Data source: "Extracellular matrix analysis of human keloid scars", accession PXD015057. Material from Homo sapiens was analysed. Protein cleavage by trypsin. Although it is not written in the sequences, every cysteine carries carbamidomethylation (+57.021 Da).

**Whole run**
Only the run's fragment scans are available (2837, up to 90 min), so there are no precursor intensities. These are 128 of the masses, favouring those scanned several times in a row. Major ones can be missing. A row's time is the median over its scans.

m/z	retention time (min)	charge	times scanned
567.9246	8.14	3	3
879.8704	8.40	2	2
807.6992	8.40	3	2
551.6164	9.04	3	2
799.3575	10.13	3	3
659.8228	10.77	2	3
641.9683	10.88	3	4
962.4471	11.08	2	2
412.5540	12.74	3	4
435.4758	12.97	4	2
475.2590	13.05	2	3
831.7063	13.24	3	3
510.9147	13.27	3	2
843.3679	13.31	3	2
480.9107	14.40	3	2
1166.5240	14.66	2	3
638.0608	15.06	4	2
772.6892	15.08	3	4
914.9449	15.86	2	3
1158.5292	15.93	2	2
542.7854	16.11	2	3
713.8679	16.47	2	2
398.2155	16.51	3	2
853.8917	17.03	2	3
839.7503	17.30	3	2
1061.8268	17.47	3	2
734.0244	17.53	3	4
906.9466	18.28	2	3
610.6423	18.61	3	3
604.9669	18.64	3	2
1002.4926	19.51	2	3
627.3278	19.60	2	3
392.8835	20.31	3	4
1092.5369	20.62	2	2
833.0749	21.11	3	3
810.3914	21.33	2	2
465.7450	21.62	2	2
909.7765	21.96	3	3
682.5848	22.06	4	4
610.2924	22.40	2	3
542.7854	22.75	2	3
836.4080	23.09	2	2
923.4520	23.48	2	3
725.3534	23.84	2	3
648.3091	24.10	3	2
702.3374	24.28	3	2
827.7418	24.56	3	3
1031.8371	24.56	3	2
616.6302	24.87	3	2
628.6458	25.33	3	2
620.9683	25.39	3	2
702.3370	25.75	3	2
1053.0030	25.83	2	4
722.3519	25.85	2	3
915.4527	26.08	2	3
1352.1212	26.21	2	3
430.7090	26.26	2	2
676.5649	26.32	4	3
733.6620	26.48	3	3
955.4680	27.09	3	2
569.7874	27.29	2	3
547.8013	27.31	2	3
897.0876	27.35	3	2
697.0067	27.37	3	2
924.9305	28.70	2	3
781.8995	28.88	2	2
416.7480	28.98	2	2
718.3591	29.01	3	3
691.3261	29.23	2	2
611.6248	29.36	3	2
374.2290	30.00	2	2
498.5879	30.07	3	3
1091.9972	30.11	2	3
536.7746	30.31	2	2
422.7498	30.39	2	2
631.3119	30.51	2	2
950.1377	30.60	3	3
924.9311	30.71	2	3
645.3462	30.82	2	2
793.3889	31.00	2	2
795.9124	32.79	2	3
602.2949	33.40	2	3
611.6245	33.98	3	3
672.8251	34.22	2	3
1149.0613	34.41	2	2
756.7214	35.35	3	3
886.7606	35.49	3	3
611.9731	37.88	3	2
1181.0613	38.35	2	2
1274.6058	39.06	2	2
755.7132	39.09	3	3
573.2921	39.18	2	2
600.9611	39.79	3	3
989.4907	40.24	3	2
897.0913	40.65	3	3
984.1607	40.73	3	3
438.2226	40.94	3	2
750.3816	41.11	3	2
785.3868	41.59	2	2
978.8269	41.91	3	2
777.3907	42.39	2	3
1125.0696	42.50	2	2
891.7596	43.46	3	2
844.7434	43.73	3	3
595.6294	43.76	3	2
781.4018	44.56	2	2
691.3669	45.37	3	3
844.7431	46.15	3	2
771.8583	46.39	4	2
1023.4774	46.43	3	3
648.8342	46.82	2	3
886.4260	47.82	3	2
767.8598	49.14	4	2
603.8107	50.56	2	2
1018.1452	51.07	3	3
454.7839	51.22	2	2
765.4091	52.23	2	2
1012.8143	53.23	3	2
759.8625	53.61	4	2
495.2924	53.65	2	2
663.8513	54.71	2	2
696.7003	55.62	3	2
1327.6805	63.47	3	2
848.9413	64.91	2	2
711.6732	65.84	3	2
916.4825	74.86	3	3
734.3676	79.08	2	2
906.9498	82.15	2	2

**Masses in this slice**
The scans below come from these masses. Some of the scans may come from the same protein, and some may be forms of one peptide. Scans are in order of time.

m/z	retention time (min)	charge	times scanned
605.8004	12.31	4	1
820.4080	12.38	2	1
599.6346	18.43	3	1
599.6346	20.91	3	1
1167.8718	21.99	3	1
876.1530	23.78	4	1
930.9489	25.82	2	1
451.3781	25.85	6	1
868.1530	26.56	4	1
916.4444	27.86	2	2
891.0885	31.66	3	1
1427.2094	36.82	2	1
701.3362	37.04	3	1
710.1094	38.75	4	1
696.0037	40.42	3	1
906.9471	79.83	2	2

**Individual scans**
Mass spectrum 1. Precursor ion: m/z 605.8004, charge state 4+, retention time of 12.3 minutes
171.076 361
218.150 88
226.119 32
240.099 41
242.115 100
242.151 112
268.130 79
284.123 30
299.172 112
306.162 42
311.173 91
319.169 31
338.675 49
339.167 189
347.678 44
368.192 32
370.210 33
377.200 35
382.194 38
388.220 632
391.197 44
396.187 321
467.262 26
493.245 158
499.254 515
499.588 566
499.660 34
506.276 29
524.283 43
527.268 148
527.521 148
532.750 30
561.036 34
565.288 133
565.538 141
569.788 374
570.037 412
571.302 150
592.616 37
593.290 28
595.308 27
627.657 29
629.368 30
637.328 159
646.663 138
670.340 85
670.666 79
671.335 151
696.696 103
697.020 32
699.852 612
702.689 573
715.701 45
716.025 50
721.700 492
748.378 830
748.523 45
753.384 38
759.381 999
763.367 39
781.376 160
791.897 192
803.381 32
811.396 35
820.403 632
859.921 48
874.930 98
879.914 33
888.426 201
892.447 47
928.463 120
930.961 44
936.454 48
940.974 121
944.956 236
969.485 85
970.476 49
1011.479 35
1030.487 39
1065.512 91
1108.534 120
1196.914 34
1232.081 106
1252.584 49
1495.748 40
Interpreted peaks: 218.150 is y2+ +AK; 388.220 is y4+ +P(+15.99)G; 629.368 is y7+ +AGL; 928.463 is y10+ +P(+15.99)GE; 571.302 is y12++ +GR; 671.335 is y14++ +EA; 699.852 is y15++ +G; 1495.748 is y16+ +P; 748.378 is y16++; 499.254 is y16+++; 791.897 is y17++ +S; 820.403 is y18++ +G; 940.974 is y20++ +P(+15.99)K; 627.657 is y20+++; 969.485 is y21++ +G; 646.663 is y21+++; 670.340 is y22+++ +A; 702.689 is y23+++ +P; 721.700 is y24+++ +G; 759.381 is y25+++ +P(+15.99); 569.788 is y25++++; 781.376 is b9+; 391.197 is b9++; 803.381 is b18++; 370.210 is y4-H2O+; 811.396 is y18-H2O++; 240.099 is b3-H2O+; 763.367 is b9-H2O+; 382.194 is b9-H2O++; 753.384 is a9+; 171.076 is internal P(+15.99)G; 226.119 is internal GPA; 242.115 is internal AGP(+15.99); 242.151 is internal P(+15.99)K; 268.130 is internal P(+15.99)GP; 284.123 is internal PGE; 299.172 is internal GP(+15.99)K; 339.167 is internal P(+15.99)GPA; 396.187 is internal P(+15.99)GPAG; 467.262 is internal PAGP(+15.99)K; 524.283 is internal PAGP(+15.99)KG; 499.588 is y16+++ 13C; 570.037 is y25++++ 13C
Sequence: GSP(+15.99)GPAGP(+15.99)KGSPGEAGRP(+15.99)GEAGLP(+15.99)GAK
Estimated probability: 0.70
Next best: none
Source protein: Collagen alpha-1(I) chain (COL1A1, P02452), if the peptide is right

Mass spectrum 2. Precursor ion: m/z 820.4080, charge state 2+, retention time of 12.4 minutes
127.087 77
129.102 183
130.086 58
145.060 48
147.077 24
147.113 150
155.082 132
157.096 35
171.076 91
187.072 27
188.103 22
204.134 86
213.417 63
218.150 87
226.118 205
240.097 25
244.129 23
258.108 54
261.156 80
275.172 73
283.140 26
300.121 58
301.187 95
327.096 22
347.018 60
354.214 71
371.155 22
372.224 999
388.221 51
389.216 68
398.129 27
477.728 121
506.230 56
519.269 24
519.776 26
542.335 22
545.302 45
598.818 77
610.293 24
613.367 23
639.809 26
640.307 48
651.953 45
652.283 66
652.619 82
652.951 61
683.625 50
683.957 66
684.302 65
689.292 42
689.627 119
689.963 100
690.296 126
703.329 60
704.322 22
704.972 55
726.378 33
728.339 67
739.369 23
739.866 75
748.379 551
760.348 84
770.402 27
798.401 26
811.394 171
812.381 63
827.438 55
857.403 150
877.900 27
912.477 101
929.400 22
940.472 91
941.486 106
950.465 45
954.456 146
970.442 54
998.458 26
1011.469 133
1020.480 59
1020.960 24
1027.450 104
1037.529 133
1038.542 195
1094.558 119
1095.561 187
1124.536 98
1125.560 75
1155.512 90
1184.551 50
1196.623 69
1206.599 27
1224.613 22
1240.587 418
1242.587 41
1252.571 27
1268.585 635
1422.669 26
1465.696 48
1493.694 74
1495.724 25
Interpreted peaks: 147.113 is y1+ +K; 218.150 is y2+ +A; 275.172 is y3+ +G; 372.224 is y4+ +P; 542.335 is y6+ +GL; 613.367 is y7+ +A; 912.477 is y10+ +P(+15.99)GE; 1196.623 is y13+ +AGR; 598.818 is y13++; 748.379 is y16++ +P(+15.99)GE; 145.060 is b2+ +GS; 258.108 is b3+ +P(+15.99); 728.339 is b8+; 1027.450 is b11+ +P(+15.99)GE; 1155.512 is b13+ +AG; 1268.585 is b14+ +L; 1422.669 is b16+ +PG; 1493.694 is b17+ +A; 129.102 is y1-H2O+; 130.086 is y1-NH3+; 354.214 is y4-H2O+; 739.369 is y16-H2O++; 739.866 is y16-NH3++; 240.097 is b3-H2O+; 703.329 is b16-NH3++; 1240.587 is a14+; 1465.696 is a17+; 811.394 is prec-H2O++; 127.087 is internal PG-CO; 155.082 is internal PG; 171.076 is internal P(+15.99)G; 187.072 is internal GE; 226.118 is internal PGA; 300.121 is internal P(+15.99)GE; 371.155 is internal P(+15.99)GEA
Sequence: GSP(+15.99)GEAGRP(+15.99)GEAGLPGAK
Estimated probability: 0.75
Next best: none
Source protein: Collagen alpha-1(I) chain (COL1A1, P02452), if the peptide is right

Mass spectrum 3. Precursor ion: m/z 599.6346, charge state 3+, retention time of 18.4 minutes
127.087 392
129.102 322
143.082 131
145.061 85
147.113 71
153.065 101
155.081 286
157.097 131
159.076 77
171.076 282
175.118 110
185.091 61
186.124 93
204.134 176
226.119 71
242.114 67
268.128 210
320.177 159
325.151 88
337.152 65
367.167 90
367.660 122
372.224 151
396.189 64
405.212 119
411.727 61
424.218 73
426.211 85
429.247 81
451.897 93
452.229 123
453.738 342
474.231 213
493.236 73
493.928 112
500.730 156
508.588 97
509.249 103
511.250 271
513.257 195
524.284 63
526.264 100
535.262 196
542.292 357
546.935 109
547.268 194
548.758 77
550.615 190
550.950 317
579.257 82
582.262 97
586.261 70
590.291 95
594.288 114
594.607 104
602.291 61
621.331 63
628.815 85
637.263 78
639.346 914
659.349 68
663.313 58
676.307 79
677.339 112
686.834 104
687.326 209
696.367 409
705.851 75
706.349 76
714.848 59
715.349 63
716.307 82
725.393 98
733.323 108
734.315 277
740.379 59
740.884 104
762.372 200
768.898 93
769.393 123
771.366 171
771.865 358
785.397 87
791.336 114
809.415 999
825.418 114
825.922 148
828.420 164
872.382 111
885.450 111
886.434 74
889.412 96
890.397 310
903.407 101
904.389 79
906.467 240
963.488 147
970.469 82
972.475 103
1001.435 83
Interpreted peaks: 147.113 is y1+ +K; 204.134 is y2+ +G; 372.224 is y4+ +PA; 429.247 is y5+ +G; 542.292 is y6+ +P(+15.99); 639.346 is y7+ +P; 320.177 is y7++; 696.367 is y8+ +G; 809.415 is y9+ +P(+15.99); 405.212 is y9++; 906.467 is y10+ +P; 453.738 is y10++; 963.488 is y11+ +G; 157.097 is b2+ +VG; 186.124 is y2-H2O+; 509.249 is y12-NH3++; 686.834 is y16-NH3++; 714.848 is y17-H2O++; 970.469 is b12-H2O+; 129.102 is a2+; 226.119 is internal AGP; 242.114 is internal GPS; 268.128 is internal GPP(+15.99); 325.151 is internal GPP(+15.99)G; 396.189 is internal PGPSG; 715.349 is y17-H2O++ 13C
Sequence: VGPPGPSGNAGPP(+15.99)GPP(+15.99)GPAGK
Estimated probability: 0.90
Next best: none
Source protein: Collagen alpha-1(I) chain (COL1A1, P02452)

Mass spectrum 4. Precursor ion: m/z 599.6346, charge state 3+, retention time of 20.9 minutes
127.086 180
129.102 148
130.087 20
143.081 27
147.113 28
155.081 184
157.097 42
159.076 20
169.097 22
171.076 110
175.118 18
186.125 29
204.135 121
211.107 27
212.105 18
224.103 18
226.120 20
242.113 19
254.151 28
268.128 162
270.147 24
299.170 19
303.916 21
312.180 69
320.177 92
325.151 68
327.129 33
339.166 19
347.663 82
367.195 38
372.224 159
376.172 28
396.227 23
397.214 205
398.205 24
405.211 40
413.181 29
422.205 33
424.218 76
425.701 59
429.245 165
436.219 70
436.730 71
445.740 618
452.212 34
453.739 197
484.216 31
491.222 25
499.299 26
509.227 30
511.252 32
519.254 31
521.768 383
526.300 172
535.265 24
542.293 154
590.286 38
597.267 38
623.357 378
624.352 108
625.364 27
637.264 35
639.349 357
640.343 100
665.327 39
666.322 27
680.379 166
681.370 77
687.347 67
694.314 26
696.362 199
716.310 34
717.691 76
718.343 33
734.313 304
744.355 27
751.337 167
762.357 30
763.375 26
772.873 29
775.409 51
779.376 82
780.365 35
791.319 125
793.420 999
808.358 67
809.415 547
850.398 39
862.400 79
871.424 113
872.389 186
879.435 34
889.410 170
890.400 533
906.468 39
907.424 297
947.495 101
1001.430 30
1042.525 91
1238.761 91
Interpreted peaks: 147.113 is y1+ +K; 204.135 is y2+ +G; 372.224 is y4+ +PA; 429.245 is y5+ +G; 542.293 is y6+ +P(+15.99); 639.349 is y7+ +P; 320.177 is y7++; 696.362 is y8+ +G; 793.420 is y9+ +P; 397.214 is y9++; 445.740 is y10++ +P; 947.495 is y11+ +G; 687.347 is y16++; 157.097 is b2+ +VG; 254.151 is b3+ +P; 367.195 is b4+ +P(+15.99); 424.218 is b5+ +G; 665.327 is b8+ +PSG; 779.376 is b9+ +N; 850.398 is b10+ +A; 907.424 is b11+ +G; 130.087 is y1-NH3+; 186.125 is y2-H2O+; 763.375 is y18-H2O++; 590.286 is b7-H2O+; 889.410 is b11-H2O+; 890.400 is b11-NH3+; 129.102 is a2+; 396.227 is a5+; 879.435 is a11+; 127.086 is internal GP-CO; 143.081 is internal P(+15.99)G-CO; 155.081 is internal GP; 169.097 is internal PA; 171.076 is internal P(+15.99)G; 211.107 is internal PP(+15.99); 224.103 is internal GPS-H2O; 226.120 is internal AGP; 242.113 is internal GPS; 268.128 is internal GPP(+15.99); 325.151 is internal GPP(+15.99)G; 339.166 is internal P(+15.99)GPA; 422.205 is internal PGPP(+15.99)G; 436.219 is internal PP(+15.99)GPA; 452.212 is internal PP(+15.99)GPS; 484.216 is internal PSGNAG; 519.254 is internal PPGPP(+15.99)G
Sequence: VGPP(+15.99)GPSGNAGPPGPP(+15.99)GPAGK
Estimated probability: 0.50
Next best: VGPP(+15.99)GPSGNAGPP(+15.99)GPPGPAGK, probability 0.20
The doubt is over which residue is modified.
Source protein: Collagen alpha-1(I) chain (COL1A1, P02452), if the peptide is right

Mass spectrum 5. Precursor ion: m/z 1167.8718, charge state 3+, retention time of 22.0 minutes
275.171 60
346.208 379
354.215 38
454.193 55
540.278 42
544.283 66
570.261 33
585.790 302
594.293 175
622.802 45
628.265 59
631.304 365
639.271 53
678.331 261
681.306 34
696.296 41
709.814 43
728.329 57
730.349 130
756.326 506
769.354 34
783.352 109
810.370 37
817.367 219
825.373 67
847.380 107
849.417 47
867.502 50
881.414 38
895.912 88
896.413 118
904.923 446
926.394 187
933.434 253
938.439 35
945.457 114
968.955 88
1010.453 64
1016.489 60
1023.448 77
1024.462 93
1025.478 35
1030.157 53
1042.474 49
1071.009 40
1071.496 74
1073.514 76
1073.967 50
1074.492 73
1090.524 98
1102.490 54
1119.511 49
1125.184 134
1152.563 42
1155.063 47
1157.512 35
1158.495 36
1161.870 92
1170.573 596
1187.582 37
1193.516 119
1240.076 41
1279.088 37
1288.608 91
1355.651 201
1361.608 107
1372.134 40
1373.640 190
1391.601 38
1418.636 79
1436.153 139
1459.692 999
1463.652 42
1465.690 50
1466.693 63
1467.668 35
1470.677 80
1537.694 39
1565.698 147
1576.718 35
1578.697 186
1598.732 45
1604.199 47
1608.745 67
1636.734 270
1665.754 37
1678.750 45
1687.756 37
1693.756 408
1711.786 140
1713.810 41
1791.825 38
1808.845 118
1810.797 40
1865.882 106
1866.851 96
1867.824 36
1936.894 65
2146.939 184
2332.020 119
Interpreted peaks: 275.171 is y3+ +GAK; 346.208 is y4+ +A; 631.304 is y7+ +P(+15.99)GD; 817.367 is y9+ +GE; 945.457 is y10+ +K; 1016.489 is y11+ +A; 1073.514 is y12+ +G; 1170.573 is y13+ +P; 585.790 is y13++; 1355.651 is y15+ +GQ; 678.331 is y15++; 1470.677 is y16+ +D; 1598.732 is y18+ +GA; 1711.786 is y19+ +P(+15.99); 1808.845 is y20+ +P; 904.923 is y20++; 933.434 is y21++ +G; 1936.894 is y22+ +A; 968.955 is y22++; 1042.474 is y23++ +F; 1071.009 is y24++ +G; 1240.076 is y28++; 1288.608 is y29++ +P; 1373.640 is y31++ +P(+15.99)G; 1125.184 is y37+++; 570.261 is b6+; 756.326 is b8+ +GE; 926.394 is b10+ +P(+15.99)G; 1023.448 is b11+ +P; 1193.516 is b13+ +P(+15.99)G; 1361.608 is b15+ +PA; 681.306 is b15++; 1418.636 is b16+ +G; 709.814 is b16++; 1565.698 is b17+ +F; 783.352 is b17++; 1636.734 is b18+ +A; 1693.756 is b19+ +G; 847.380 is b19++; 895.912 is b20++ +P; 2146.939 is b24+; 1073.967 is b24++; 1102.490 is b25++ +G; 2332.020 is b26+ +Q; 1436.153 is b32++; 1578.697 is b35++ +P(+15.99)GD; 1152.563 is y13-H2O+; 1791.825 is y20-NH3+; 896.413 is y20-NH3++; 1678.750 is y37-NH3++; 1157.512 is b26-H2O++; 728.329 is a8+; 1537.694 is a17+; 1608.745 is a18+; 1665.754 is a19+; 1161.870 is prec-H2O+++; 354.215 is internal PGAK; 454.193 is internal PP(+15.99)GAD; 540.278 is internal PGAKGE; 628.265 is internal P(+15.99)GDRGE
Sequence: GAP(+15.99)GDRGEP(+15.99)GPP(+15.99)GPAGFAGPP(+15.99)GADGQPGAKGEP(+15.99)GDAGAK
Estimated probability: 0.65
Next best: none
Source protein: Collagen alpha-1(I) chain (COL1A1, P02452), if the peptide is right

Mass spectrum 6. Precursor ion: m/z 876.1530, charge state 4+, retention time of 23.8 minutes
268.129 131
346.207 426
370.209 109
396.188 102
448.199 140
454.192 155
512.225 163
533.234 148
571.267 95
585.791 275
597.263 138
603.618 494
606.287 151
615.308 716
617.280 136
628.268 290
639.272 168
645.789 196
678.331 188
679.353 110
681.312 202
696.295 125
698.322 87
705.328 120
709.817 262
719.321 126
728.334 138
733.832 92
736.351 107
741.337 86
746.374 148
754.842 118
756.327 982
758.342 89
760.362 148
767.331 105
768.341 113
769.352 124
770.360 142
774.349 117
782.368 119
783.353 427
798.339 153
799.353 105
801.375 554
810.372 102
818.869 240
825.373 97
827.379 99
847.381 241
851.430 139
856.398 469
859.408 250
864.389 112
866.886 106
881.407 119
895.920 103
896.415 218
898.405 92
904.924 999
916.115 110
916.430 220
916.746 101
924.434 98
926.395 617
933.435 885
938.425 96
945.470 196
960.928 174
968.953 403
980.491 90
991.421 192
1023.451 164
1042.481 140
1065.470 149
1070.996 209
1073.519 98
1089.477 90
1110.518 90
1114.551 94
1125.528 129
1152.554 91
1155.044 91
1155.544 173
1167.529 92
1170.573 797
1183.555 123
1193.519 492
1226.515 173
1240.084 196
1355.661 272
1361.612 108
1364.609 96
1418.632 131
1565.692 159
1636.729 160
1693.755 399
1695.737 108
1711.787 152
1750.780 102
Interpreted peaks: no ion series assigned
Sequence: unidentified

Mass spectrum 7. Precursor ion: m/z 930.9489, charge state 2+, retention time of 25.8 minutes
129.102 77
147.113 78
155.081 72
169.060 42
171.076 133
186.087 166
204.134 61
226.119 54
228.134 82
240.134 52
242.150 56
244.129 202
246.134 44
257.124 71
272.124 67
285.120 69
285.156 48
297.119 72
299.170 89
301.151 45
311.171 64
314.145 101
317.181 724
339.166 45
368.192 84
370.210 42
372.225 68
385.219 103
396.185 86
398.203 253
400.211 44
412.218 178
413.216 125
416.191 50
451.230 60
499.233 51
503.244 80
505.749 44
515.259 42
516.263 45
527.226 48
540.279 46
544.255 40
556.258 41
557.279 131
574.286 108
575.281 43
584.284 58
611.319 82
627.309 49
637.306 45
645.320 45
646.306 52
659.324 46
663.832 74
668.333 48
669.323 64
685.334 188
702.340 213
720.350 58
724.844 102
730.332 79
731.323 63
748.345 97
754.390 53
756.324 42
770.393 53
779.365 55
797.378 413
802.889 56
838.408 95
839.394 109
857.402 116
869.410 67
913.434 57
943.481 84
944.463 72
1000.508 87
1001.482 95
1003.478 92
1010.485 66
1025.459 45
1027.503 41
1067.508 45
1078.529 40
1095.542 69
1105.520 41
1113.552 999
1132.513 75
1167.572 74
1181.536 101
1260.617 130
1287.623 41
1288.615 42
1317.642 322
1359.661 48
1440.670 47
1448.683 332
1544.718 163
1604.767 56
Interpreted peaks: 147.113 is y1+ +K; 204.134 is y2+ +G; 317.181 is y3+ +P(+15.99); 503.244 is y5+ +GE; 574.286 is y6+ +A; 645.320 is y7+ +A; 702.340 is y8+ +G; 943.481 is y10+ +P(+15.99)K; 1000.508 is y11+ +G; 1113.552 is y12+ +P(+15.99); 557.279 is y12++; 1260.617 is y13+ +F; 1317.642 is y14+ +G; 659.324 is y14++; 1448.683 is y15+ +M; 724.844 is y15++; 1604.767 is y17+ +GV; 802.889 is y17++; 838.408 is y18++ +A; 186.087 is b2+ +GQ; 257.124 is b3+ +A; 314.145 is b4+ +G; 413.216 is b5+ +V; 544.255 is b6+ +M; 748.345 is b8+ +GF; 1287.623 is b14+; 1544.718 is b17+ +AGE; 129.102 is y1-H2O+; 299.170 is y3-H2O+; 627.309 is y7-H2O+; 1095.542 is y12-H2O+; 169.060 is b2-NH3+; 297.119 is b4-NH3+; 396.185 is b5-NH3+; 527.226 is b6-NH3+; 730.332 is b8-H2O+; 731.323 is b8-NH3+; 385.219 is a5+; 516.263 is a6+; 720.350 is a8+; 171.076 is internal P(+15.99)G; 228.134 is internal AGV; 242.150 is internal P(+15.99)K; 370.210 is internal P(+15.99)KGA; 412.218 is internal P(+15.99)GP(+15.99)K; 540.279 is internal P(+15.99)GP(+15.99)KGA
Sequence: GQAGVMGFP(+15.99)GP(+15.99)KGAAGEP(+15.99)GK
Estimated probability: 0.75
Next best: none
Source protein: Collagen alpha-1(I) chain (COL1A1, P02452), if the peptide is right

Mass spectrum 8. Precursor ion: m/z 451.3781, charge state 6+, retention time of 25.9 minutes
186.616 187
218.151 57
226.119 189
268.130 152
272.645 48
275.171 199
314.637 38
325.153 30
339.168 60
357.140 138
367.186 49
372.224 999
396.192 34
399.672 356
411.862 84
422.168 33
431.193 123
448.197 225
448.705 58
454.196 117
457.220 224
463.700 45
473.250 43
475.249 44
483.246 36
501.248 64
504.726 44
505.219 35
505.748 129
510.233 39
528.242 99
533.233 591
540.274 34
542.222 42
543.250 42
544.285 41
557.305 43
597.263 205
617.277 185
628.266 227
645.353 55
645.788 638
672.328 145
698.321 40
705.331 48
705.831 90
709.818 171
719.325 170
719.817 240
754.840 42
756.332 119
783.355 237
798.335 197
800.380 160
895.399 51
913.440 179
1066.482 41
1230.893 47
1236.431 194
Interpreted peaks: 218.151 is y2+ +AK; 275.171 is y3+ +G; 372.224 is y4+ +P; 186.616 is y4++; 557.305 is y6+ +GQ; 672.328 is y7+ +D; 800.380 is y9+ +GA; 913.440 is y10+ +P(+15.99); 457.220 is y10++; 505.748 is y11++ +P; 756.332 is b8+; 463.700 is b10++ +P(+15.99)G; 597.263 is b13++ +PP(+15.99)G; 645.788 is b14++ +P; 709.818 is b16++ +AG; 783.355 is b17++ +F; 540.274 is y6-NH3+; 448.705 is y10-NH3++; 226.119 is internal QP; 268.130 is internal P(+15.99)GP; 325.153 is internal GPP(+15.99)G; 339.168 is internal P(+15.99)GPA; 357.140 is internal AP(+15.99)GD; 454.196 is internal PP(+15.99)GAD; 501.248 is internal PAGFAG; 542.222 is internal P(+15.99)GADGQ; 628.266 is internal P(+15.99)GDRGE
Sequence: GAP(+15.99)GDRGEP(+15.99)GPP(+15.99)GPAGFAGPP(+15.99)GADGQPGAK
Estimated probability: 0.35
Next best: none
Source protein: Collagen alpha-1(I) chain (COL1A1, P02452), if the peptide is right

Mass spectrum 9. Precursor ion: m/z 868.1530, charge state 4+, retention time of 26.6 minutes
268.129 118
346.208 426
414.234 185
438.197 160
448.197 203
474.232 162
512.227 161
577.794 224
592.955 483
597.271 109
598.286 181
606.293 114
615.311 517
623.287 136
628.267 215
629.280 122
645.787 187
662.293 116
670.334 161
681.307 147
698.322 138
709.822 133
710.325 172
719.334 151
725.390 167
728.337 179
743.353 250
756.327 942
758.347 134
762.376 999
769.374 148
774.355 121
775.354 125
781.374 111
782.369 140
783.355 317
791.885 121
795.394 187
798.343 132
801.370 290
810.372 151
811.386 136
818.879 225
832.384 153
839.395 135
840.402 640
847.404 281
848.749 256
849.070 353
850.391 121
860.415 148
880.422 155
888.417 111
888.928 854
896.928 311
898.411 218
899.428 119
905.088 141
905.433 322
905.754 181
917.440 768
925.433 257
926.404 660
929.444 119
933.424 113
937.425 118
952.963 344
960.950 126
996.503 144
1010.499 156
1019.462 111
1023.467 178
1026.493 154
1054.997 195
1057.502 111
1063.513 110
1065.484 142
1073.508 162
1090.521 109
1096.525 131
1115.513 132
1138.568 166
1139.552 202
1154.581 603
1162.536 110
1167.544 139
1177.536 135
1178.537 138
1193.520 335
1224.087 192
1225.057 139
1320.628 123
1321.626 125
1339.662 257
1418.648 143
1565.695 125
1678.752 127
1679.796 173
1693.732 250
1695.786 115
Interpreted peaks: 346.208 is y4+; 615.311 is y7+ +PGD; 801.370 is y9+ +GE; 1154.581 is y13+; 577.794 is y13++; 1339.662 is y15+ +GQ; 670.334 is y15++; 791.885 is y18++ +GAD; 1679.796 is y19+ +P; 840.402 is y19++; 888.928 is y20++ +P; 592.955 is y20+++; 917.440 is y21++ +G; 952.963 is y22++ +A; 1026.493 is y23++ +F; 1054.997 is y24++ +G; 1090.521 is y25++ +A; 1167.544 is y27++ +GP; 1224.087 is y28++ +P(+15.99); 848.749 is y29+++ +P; 905.433 is y31+++ +P(+15.99)G; 756.327 is b8+; 926.404 is b10+ +P(+15.99)G; 512.227 is b11++ +P; 1193.520 is b13+ +P(+15.99)G; 597.271 is b13++; 645.787 is b14++ +P; 681.307 is b15++ +A; 1418.648 is b16+ +G; 709.822 is b16++; 1565.695 is b17+ +F; 783.355 is b17++; 818.879 is b18++ +A; 598.286 is y7-NH3+; 719.334 is y16-NH3++; 880.422 is y20-NH3++; 774.355 is b17-H2O++; 728.337 is a8+; 268.129 is internal P(+15.99)GP; 438.197 is internal P(+15.99)GPP(+15.99)G; 628.267 is internal P(+15.99)GDRGE; 710.325 is b16++ 13C
Sequence: GAP(+15.99)GDRGEP(+15.99)GPP(+15.99)GPAGFAGPPGADGQPGAKGEPGDAGAK
Estimated probability: 0.35
Next best: none
Source protein: Collagen alpha-1(I) chain (COL1A1, P02452), if the peptide is right

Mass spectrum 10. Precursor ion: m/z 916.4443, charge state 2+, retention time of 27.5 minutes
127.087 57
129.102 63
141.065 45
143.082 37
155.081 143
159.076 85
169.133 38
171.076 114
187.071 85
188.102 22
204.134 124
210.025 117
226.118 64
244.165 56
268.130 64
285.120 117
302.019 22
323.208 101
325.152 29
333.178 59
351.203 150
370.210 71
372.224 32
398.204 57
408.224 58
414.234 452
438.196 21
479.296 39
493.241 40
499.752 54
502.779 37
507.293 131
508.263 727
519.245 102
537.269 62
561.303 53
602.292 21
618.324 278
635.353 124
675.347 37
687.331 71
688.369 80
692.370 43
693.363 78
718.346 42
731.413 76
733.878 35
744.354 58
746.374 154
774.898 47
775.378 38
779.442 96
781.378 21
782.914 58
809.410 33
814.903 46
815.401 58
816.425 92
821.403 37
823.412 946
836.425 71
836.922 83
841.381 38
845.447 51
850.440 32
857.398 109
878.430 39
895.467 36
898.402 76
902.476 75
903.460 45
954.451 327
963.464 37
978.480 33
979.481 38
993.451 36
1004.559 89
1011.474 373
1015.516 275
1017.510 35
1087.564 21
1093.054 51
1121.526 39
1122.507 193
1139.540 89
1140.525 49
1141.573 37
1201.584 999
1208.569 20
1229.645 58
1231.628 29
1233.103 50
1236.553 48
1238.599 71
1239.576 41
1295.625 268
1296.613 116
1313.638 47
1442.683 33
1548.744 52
Interpreted peaks: 204.134 is y2+ +GK; 333.178 is y3+ +E; 519.245 is y5+ +GE; 687.331 is y7+ +PA; 744.354 is y8+ +G; 857.398 is y9+ +P(+15.99); 954.451 is y10+ +P; 1011.474 is y11+ +G; 1139.540 is y12+ +Q; 1238.599 is y13+ +V; 1295.625 is y14+ +G; 746.374 is y16++ +PV; 1548.744 is y17+ +G; 774.898 is y17++; 823.412 is y18++ +P; 187.071 is b2+ +GE; 438.196 is b5+ +PGP; 537.269 is b6+ +V; 693.363 is b8+ +GV; 821.403 is b9+ +Q; 878.430 is b10+ +G; 1313.638 is b15+; 129.102 is y1-H2O+; 993.451 is y11-H2O+; 1121.526 is y12-H2O+; 1122.507 is y12-NH3+; 814.903 is y18-NH3++; 675.347 is b8-H2O+; 1296.613 is b15-NH3+; 159.076 is a2+; 850.440 is a10+; 226.118 is internal GPA; 268.130 is internal GPP(+15.99); 325.152 is internal GPP(+15.99)G; 351.203 is internal PGPV; 408.224 is internal PGPVG; 493.241 is internal PP(+15.99)GPAG; 507.293 is internal PGPVGV; 815.401 is y18-NH3++ 13C
Sequence: GEPGPVGVQGPP(+15.99)GPAGEEGK
Estimated probability: 0.90
Next best: none
Source protein: Collagen alpha-1(I) chain (COL1A1, P02452)

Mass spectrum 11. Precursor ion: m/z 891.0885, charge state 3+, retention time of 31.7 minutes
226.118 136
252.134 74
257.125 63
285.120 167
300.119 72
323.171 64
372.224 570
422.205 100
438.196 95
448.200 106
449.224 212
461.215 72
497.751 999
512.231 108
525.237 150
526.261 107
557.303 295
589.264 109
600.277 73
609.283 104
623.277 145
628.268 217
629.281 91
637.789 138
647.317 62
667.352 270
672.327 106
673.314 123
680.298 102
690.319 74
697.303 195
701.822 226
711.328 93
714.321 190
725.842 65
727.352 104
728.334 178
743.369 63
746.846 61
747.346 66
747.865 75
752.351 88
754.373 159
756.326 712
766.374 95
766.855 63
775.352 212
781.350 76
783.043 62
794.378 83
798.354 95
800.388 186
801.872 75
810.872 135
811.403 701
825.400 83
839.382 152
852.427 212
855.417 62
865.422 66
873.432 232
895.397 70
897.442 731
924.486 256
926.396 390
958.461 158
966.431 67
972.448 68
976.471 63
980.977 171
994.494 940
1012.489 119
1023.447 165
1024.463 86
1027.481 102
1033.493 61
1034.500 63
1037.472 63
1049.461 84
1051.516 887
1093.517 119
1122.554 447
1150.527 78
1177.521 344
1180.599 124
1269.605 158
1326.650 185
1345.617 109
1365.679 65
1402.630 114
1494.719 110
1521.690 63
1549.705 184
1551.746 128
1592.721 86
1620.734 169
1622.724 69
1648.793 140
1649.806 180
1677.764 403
Interpreted peaks: 372.224 is y4+; 557.303 is y6+ +GQ; 672.327 is y7+ +D; 743.369 is y8+ +A; 800.388 is y9+ +G; 897.442 is y10+ +P; 449.224 is y10++; 994.494 is y11+ +P; 497.751 is y11++; 1051.516 is y12+ +G; 526.261 is y12++; 1122.554 is y13+ +A; 1269.605 is y14+ +F; 1326.650 is y15+ +G; 1494.719 is y17+ +PA; 747.865 is y17++; 1551.746 is y18+ +G; 1648.793 is y19+ +P; 873.432 is y20++ +P; 958.461 is y22++ +P(+15.99)G; 756.326 is b8+; 926.396 is b10+ +P(+15.99)G; 1023.447 is b11+ +P; 512.231 is b11++; 1177.521 is b13+ +PG; 589.264 is b13++; 637.789 is b14++ +P; 1345.617 is b15+ +A; 673.314 is b15++; 1402.630 is b16+ +G; 701.822 is b16++; 1549.705 is b17+ +F; 775.352 is b17++; 1620.734 is b18+ +A; 810.872 is b18++; 1677.764 is b19+ +G; 839.382 is b19++; 1150.527 is b26++; 976.471 is y11-H2O+; 1033.493 is y12-H2O+; 1034.500 is y12-NH3+; 629.281 is b14-NH3++; 801.872 is b18-H2O++; 1049.461 is b24-NH3++; 728.334 is a8+; 226.118 is internal QP; 252.134 is internal GPP; 300.119 is internal GEP(+15.99); 323.171 is internal PGPA; 422.205 is internal P(+15.99)GPPG; 438.196 is internal PPGAD; 628.268 is internal P(+15.99)GDRGE; 1649.806 is y19+ 13C
Sequence: GAP(+15.99)GDRGEP(+15.99)GPPGPAGFAGPPGADGQPGAK
Estimated probability: 0.55
Next best: none
Source protein: Collagen alpha-1(I) chain (COL1A1, P02452), if the peptide is right

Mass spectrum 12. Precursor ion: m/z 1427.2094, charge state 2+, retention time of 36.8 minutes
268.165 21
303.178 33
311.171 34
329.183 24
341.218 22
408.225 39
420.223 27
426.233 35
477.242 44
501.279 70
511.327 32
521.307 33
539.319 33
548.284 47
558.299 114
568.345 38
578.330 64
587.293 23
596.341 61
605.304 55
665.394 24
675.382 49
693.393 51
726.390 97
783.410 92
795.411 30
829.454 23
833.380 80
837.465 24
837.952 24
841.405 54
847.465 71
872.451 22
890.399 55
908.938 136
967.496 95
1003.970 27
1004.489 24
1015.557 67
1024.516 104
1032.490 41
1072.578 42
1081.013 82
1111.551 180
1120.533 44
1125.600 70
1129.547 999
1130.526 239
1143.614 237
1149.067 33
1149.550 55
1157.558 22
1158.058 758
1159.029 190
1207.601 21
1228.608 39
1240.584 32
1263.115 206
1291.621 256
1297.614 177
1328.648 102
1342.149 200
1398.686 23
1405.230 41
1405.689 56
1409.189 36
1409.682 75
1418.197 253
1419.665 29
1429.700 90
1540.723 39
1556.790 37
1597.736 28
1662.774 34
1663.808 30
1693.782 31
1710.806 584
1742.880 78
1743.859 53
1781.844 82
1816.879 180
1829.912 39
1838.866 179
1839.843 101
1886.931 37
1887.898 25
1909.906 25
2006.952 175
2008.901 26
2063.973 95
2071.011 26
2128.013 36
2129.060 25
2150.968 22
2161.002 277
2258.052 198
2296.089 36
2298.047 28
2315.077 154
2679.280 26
Interpreted peaks: 303.178 is y3+ +GAR; 501.279 is y5+ +PT; 558.299 is y6+ +G; 726.390 is y8+ +PA; 783.410 is y9+ +G; 967.496 is y11+ +PS; 1024.516 is y12+ +G; 1111.551 is y13+ +S; 1240.584 is y14+ +E; 1297.614 is y15+ +G; 1540.723 is y17+ +DK; 1597.736 is y18+ +G; 1710.806 is y19+ +P(+15.99); 1781.844 is y20+ +A; 1838.866 is y21+ +G; 1909.906 is y22+ +A; 2006.952 is y23+ +P; 1003.970 is y23++; 2063.973 is y24+ +G; 1032.490 is y24++; 2161.002 is y25+ +P; 1081.013 is y25++; 2258.052 is y26+ +P; 1129.547 is y26++; 2315.077 is y27+ +G; 1158.058 is y27++; 1263.115 is y29++ +PI; 1291.621 is y30++ +G; 1342.149 is y31++ +T; 1398.686 is y32++ +L; 329.183 is b4+; 426.233 is b5+ +P; 539.319 is b6+ +I; 596.341 is b7+ +G; 693.393 is b8+ +P; 847.465 is b10+ +PG; 1015.557 is b12+ +PA; 1072.578 is b13+ +G; 1143.614 is b14+ +A; 1556.790 is b18+; 1742.880 is b20+ +GE; 1829.912 is b21+ +S; 1886.931 is b22+ +G; 2071.011 is b24+ +PS; 2128.013 is b25+ +G; 2296.089 is b27+ +PA; 2679.280 is b32+; 1693.782 is y19-NH3+; 1120.533 is y26-H2O++; 2298.047 is y27-NH3+; 1149.067 is y27-H2O++; 1149.550 is y27-NH3++; 311.171 is b4-H2O+; 408.225 is b5-H2O+; 521.307 is b6-H2O+; 578.330 is b7-H2O+; 675.382 is b8-H2O+; 829.454 is b10-H2O+; 1125.600 is b14-H2O+; 511.327 is a6+; 568.345 is a7+; 665.394 is a8+; 1418.197 is prec-H2O++; 268.165 is internal GPI; 420.223 is internal PPGPA; 477.242 is internal PPGPAG
Sequence: GLTGPIGPPGPAGAP(+15.99)GDKGESGPSGPAGPTGAR
Estimated probability: 0.90
Next best: none
Source protein: Collagen alpha-1(I) chain (COL1A1, P02452)

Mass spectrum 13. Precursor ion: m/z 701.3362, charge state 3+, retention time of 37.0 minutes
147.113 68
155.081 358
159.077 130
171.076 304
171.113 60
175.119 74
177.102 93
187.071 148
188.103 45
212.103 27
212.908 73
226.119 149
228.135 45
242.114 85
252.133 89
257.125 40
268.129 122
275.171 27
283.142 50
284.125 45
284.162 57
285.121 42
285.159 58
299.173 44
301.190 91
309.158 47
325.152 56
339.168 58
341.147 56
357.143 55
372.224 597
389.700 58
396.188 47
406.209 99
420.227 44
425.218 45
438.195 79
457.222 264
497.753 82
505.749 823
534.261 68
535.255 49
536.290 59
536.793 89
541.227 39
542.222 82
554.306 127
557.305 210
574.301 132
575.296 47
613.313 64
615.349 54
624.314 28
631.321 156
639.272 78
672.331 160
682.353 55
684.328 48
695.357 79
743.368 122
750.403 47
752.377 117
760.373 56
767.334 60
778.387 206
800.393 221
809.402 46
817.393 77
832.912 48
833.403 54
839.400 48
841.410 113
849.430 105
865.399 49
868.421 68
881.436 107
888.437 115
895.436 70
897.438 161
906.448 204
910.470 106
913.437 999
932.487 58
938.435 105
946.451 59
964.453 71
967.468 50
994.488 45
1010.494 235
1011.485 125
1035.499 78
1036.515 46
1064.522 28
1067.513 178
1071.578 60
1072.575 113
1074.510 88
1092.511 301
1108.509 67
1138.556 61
Interpreted peaks: 147.113 is y1+ +K; 275.171 is y3+ +GA; 372.224 is y4+ +P; 557.305 is y6+ +GQ; 672.331 is y7+ +D; 743.368 is y8+ +A; 800.393 is y9+ +G; 913.437 is y10+ +P(+15.99); 457.222 is y10++; 1010.494 is y11+ +P; 505.749 is y11++; 1067.513 is y12+ +G; 534.261 is y12++; 1138.556 is y13+ +A; 832.912 is y19++; 881.436 is y20++ +P; 187.071 is b2+ +GE; 284.125 is b3+ +P; 341.147 is b4+ +G; 438.195 is b5+ +P; 535.255 is b6+ +P; 760.373 is b9+ +GPA; 817.393 is b10+ +G; 964.453 is b11+ +F; 1035.499 is b12+ +A; 1092.511 is b13+ +G; 895.436 is y10-H2O+; 946.451 is b11-H2O+; 1074.510 is b13-H2O+; 159.077 is a2+; 1064.522 is a13+; 155.081 is internal PG; 171.076 is internal P(+15.99)G; 226.119 is internal QP; 242.114 is internal P(+15.99)GA; 252.133 is internal PGP; 268.129 is internal GPP(+15.99); 283.142 is internal GQP; 309.158 is internal GPPG; 325.152 is internal GPP(+15.99)G; 339.168 is internal AGPP(+15.99); 357.143 is internal P(+15.99)GAD; 406.209 is internal PGPPG; 420.227 is internal PPGPA; 542.222 is internal P(+15.99)GADGQ
Sequence: GEPGPPGPAGFAGPP(+15.99)GADGQPGAK
Estimated probability: 0.90
Next best: none
Source protein: Collagen alpha-1(I) chain (COL1A1, P02452)

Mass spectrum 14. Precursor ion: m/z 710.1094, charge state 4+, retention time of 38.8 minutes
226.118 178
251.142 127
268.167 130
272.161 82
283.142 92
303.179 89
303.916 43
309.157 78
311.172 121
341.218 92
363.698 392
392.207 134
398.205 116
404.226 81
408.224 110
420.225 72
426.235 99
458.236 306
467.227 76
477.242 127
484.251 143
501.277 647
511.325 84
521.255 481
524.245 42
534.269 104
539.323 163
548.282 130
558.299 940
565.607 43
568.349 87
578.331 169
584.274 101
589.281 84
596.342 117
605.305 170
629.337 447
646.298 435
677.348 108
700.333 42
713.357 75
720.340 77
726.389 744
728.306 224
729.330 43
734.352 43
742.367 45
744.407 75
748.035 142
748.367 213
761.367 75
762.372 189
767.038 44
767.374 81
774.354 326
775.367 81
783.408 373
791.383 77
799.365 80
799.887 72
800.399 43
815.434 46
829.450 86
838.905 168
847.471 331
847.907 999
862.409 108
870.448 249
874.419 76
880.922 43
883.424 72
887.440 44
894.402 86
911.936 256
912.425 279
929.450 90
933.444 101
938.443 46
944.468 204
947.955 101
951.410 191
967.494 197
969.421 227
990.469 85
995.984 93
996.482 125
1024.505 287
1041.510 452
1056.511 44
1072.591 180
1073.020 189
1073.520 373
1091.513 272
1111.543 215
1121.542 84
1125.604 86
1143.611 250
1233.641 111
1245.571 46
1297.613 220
Against scan 12, the neutral mass is about 16.00 Da lighter. The peaks in common include scan 12's y5+, y6+, y8+, y9+, y11+, y12+, y13+ and y15+. Shifted by that mass, divided by the ion's charge: that scan's y23++ to 995.984, y25++ to 1073.020, y26++ to 1121.542.
Interpreted peaks: 303.179 is y3+ +GAR; 404.226 is y4+ +T; 501.277 is y5+ +P; 251.142 is y5++; 558.299 is y6+ +G; 629.337 is y7+ +A; 726.389 is y8+ +P; 363.698 is y8++; 783.408 is y9+ +G; 392.207 is y9++; 870.448 is y10+ +S; 967.494 is y11+ +P; 484.251 is y11++; 1024.505 is y12+ +G; 1111.543 is y13+ +S; 1297.613 is y15+ +GE; 713.357 is y16++ +K; 847.907 is y19++ +PGD; 565.607 is y19+++; 883.424 is y20++ +A; 589.281 is y20+++; 911.936 is y21++ +G; 995.984 is y23++ +PA; 1073.020 is y25++ +PG; 1121.542 is y26++ +P; 748.035 is y26+++; 767.038 is y27+++ +G; 272.161 is b3+ +GLT; 426.235 is b5+ +GP; 539.323 is b6+ +I; 596.342 is b7+ +G; 847.471 is b10+ +PPG; 1072.591 is b13+ +PAG; 1143.611 is b14+ +A; 1056.511 is b25++; 838.905 is y19-H2O++; 874.419 is y20-H2O++; 938.443 is y22-H2O++; 311.172 is b4-H2O+; 408.224 is b5-H2O+; 578.331 is b7-H2O+; 829.450 is b10-H2O+; 1125.604 is b14-H2O+; 511.325 is a6+; 568.349 is a7+; 226.118 is internal GPA; 268.167 is internal GPI; 283.142 is internal GPAG; 309.157 is internal GPPG; 398.205 is internal PGDK; 420.225 is internal PPGPA; 467.227 is internal PSGPAG; 477.242 is internal PPGPAG; 748.367 is y26+++ 13C; 767.374 is y27+++ 13C; 996.482 is y23++ 13C; 1073.520 is y25++ 13C
Sequence: GLTGPIGPPGPAGAPGDKGESGPSGPAGPTGAR
Estimated probability: 0.99
Next best: none
Source protein: Collagen alpha-1(I) chain (COL1A1, P02452)

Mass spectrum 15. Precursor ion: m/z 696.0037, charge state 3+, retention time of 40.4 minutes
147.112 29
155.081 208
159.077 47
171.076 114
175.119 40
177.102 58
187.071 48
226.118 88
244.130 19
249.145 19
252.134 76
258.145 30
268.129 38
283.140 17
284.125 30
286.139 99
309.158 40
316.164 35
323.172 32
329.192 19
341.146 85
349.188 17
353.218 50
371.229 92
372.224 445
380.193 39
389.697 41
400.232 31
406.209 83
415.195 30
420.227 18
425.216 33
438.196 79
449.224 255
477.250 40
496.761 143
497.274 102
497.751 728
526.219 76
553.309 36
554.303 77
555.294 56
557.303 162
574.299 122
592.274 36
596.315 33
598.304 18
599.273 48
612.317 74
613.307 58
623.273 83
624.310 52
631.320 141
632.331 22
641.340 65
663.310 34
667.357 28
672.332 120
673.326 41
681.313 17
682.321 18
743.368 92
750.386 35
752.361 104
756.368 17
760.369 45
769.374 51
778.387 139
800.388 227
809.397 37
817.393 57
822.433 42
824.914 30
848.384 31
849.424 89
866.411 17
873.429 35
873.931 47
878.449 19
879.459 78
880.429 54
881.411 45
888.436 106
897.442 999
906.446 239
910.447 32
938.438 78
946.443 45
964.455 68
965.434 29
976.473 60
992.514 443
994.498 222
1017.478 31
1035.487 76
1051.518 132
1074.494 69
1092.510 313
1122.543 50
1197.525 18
Against scan 13, the neutral mass is about 16.00 Da lighter. Recurring here: scan 13's b12+, b13+, y1+, y4+, y6+, y7+, y8+ and y9+. Moved by the same mass, divided by the ion's charge: that scan's y10+ to 897.442, y10++ to 449.224, y11+ to 994.498, y11++ to 497.751, y12+ to 1051.518.
Interpreted peaks: 147.112 is y1+ +K; 372.224 is y4+ +PGA; 557.303 is y6+ +GQ; 672.332 is y7+ +D; 743.368 is y8+ +A; 800.388 is y9+ +G; 897.442 is y10+ +P; 449.224 is y10++; 994.498 is y11+ +P; 497.751 is y11++; 1051.518 is y12+ +G; 1122.543 is y13+ +A; 824.914 is y19++; 873.429 is y20++ +P; 187.071 is b2+ +GE; 284.125 is b3+ +P; 341.146 is b4+ +G; 438.196 is b5+ +P; 592.274 is b7+ +PG; 760.369 is b9+ +PA; 817.393 is b10+ +G; 964.455 is b11+ +F; 1035.487 is b12+ +A; 1092.510 is b13+ +G; 258.145 is y3-NH3+; 976.473 is y11-H2O+; 946.443 is b11-H2O+; 1017.478 is b12-H2O+; 1074.494 is b13-H2O+; 159.077 is a2+; 155.081 is internal PG; 226.118 is internal QP; 252.134 is internal PGP; 283.140 is internal GQP; 309.158 is internal GPPG; 323.172 is internal PGPA; 349.188 is internal PGPP; 380.193 is internal PGPAG; 406.209 is internal PGPPG; 420.227 is internal PPGPA; 873.931 is y20++ 13C
Sequence: GEPGPPGPAGFAGPPGADGQPGAK
Estimated probability: 0.99
Next best: none
Source protein: Collagen alpha-1(I) chain (COL1A1, P02452)

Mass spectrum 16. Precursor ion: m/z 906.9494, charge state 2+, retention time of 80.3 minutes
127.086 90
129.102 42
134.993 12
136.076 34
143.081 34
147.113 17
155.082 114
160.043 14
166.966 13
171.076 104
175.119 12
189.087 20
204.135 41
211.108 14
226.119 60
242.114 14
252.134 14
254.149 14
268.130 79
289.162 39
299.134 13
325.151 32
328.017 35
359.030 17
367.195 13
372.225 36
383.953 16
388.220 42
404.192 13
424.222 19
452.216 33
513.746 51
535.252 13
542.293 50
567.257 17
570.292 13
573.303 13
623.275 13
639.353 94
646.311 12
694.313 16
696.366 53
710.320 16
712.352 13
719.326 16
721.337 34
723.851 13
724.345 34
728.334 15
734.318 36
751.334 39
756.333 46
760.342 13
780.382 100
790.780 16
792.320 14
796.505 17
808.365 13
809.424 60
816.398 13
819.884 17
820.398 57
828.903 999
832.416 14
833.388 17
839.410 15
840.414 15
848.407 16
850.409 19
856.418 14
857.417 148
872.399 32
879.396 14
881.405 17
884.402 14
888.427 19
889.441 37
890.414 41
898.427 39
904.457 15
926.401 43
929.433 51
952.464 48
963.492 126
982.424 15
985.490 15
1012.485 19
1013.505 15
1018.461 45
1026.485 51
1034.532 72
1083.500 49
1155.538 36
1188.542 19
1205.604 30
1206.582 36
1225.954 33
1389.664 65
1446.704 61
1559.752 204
Compared with scan 3, this peptide measures about 16.00 Da heavier. Recurring here: scan 3's y1+, y2+, y4+, y6+, y7+, y8+, y9+ and y11+.
Interpreted peaks: 147.113 is y1+ +K; 204.135 is y2+ +G; 372.225 is y4+ +PA; 542.293 is y6+ +P(+15.99)G; 639.353 is y7+ +P; 696.366 is y8+ +G; 809.424 is y9+ +P(+15.99); 963.492 is y11+ +GP; 1034.532 is y12+ +A; 1205.604 is y14+ +GN; 1389.664 is y16+ +PS; 1446.704 is y17+ +G; 723.851 is y17++; 1559.752 is y18+ +P(+15.99); 780.382 is y18++; 828.903 is y19++ +P; 857.417 is y20++ +G; 254.149 is b3+ +VGP; 367.195 is b4+ +P(+15.99); 424.222 is b5+ +G; 850.409 is b10+; 889.441 is y10-NH3+; 1188.542 is y14-NH3+; 819.884 is y19-H2O++; 820.398 is y19-NH3++; 848.407 is y20-H2O++; 833.388 is b10-NH3+; 890.414 is b11-NH3+; 129.102 is a2+; 898.427 is prec-NH3++; 127.086 is internal GP-CO; 143.081 is internal P(+15.99)G-CO; 155.082 is internal GP; 171.076 is internal P(+15.99)G; 211.108 is internal PP(+15.99); 226.119 is internal AGP; 242.114 is internal GPS; 268.130 is internal GPP(+15.99); 299.134 is internal GPSG; 325.151 is internal GPP(+15.99)G; 452.216 is internal PP(+15.99)GPS; 535.252 is internal PP(+15.99)GPP(+15.99)G
Sequence: VGPP(+15.99)GPSGNAGPP(+15.99)GPP(+15.99)GPAGK
Estimated probability: 0.70
Next best: VGPP(+15.99)GPSGNAGPP(+15.99)GPPGP(+15.99)AGK, probability 0.05
The doubt is over which residue is modified.
Source protein: Collagen alpha-1(I) chain (COL1A1, P02452), if the peptide is right

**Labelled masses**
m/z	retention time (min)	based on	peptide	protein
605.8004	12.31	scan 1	GSP(+15.99)GPAGP(+15.99)KGSPGEAGRP(+15.99)GEAGLP(+15.99)GAK (uncertain)	COL1A1, if the peptide is right
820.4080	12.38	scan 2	GSP(+15.99)GEAGRP(+15.99)GEAGLPGAK (uncertain)	COL1A1, if the peptide is right
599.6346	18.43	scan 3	VGPPGPSGNAGPP(+15.99)GPP(+15.99)GPAGK	COL1A1
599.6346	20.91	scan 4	VGPP(+15.99)GPSGNAGPPGPP(+15.99)GPAGK (only a guess)	COL1A1, if the peptide is right
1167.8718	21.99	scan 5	GAP(+15.99)GDRGEP(+15.99)GPP(+15.99)GPAGFAGPP(+15.99)GADGQPGAKGEP(+15.99)GDAGAK (uncertain)	COL1A1, if the peptide is right
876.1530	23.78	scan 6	not assigned	-
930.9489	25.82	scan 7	GQAGVMGFP(+15.99)GP(+15.99)KGAAGEP(+15.99)GK (uncertain)	COL1A1, if the peptide is right
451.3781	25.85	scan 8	GAP(+15.99)GDRGEP(+15.99)GPP(+15.99)GPAGFAGPP(+15.99)GADGQPGAK (only a guess)	COL1A1, if the peptide is right
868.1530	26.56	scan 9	GAP(+15.99)GDRGEP(+15.99)GPP(+15.99)GPAGFAGPPGADGQPGAKGEPGDAGAK (only a guess)	COL1A1, if the peptide is right
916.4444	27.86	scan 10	GEPGPVGVQGPP(+15.99)GPAGEEGK	COL1A1
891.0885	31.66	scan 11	GAP(+15.99)GDRGEP(+15.99)GPPGPAGFAGPPGADGQPGAK (uncertain)	COL1A1, if the peptide is right
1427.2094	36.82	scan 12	GLTGPIGPPGPAGAP(+15.99)GDKGESGPSGPAGPTGAR	COL1A1
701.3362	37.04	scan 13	GEPGPPGPAGFAGPP(+15.99)GADGQPGAK	COL1A1
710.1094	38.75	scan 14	GLTGPIGPPGPAGAPGDKGESGPSGPAGPTGAR	COL1A1
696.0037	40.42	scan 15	GEPGPPGPAGFAGPPGADGQPGAK	COL1A1
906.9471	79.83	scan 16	VGPP(+15.99)GPSGNAGPP(+15.99)GPP(+15.99)GPAGK (uncertain)	COL1A1, if the peptide is right

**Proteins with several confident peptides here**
- Scans 3, 10, 12, 13, 14 and 15: 4 peptides of Collagen alpha-1(I) chain (COL1A1, P02452). These scans cover residues 449-468, 764-796, 803-826 and 883-903 of its 1464 residues. Scans 1, 2, 4, 5, 7, 8, 9, 11 and 16 may belong here too.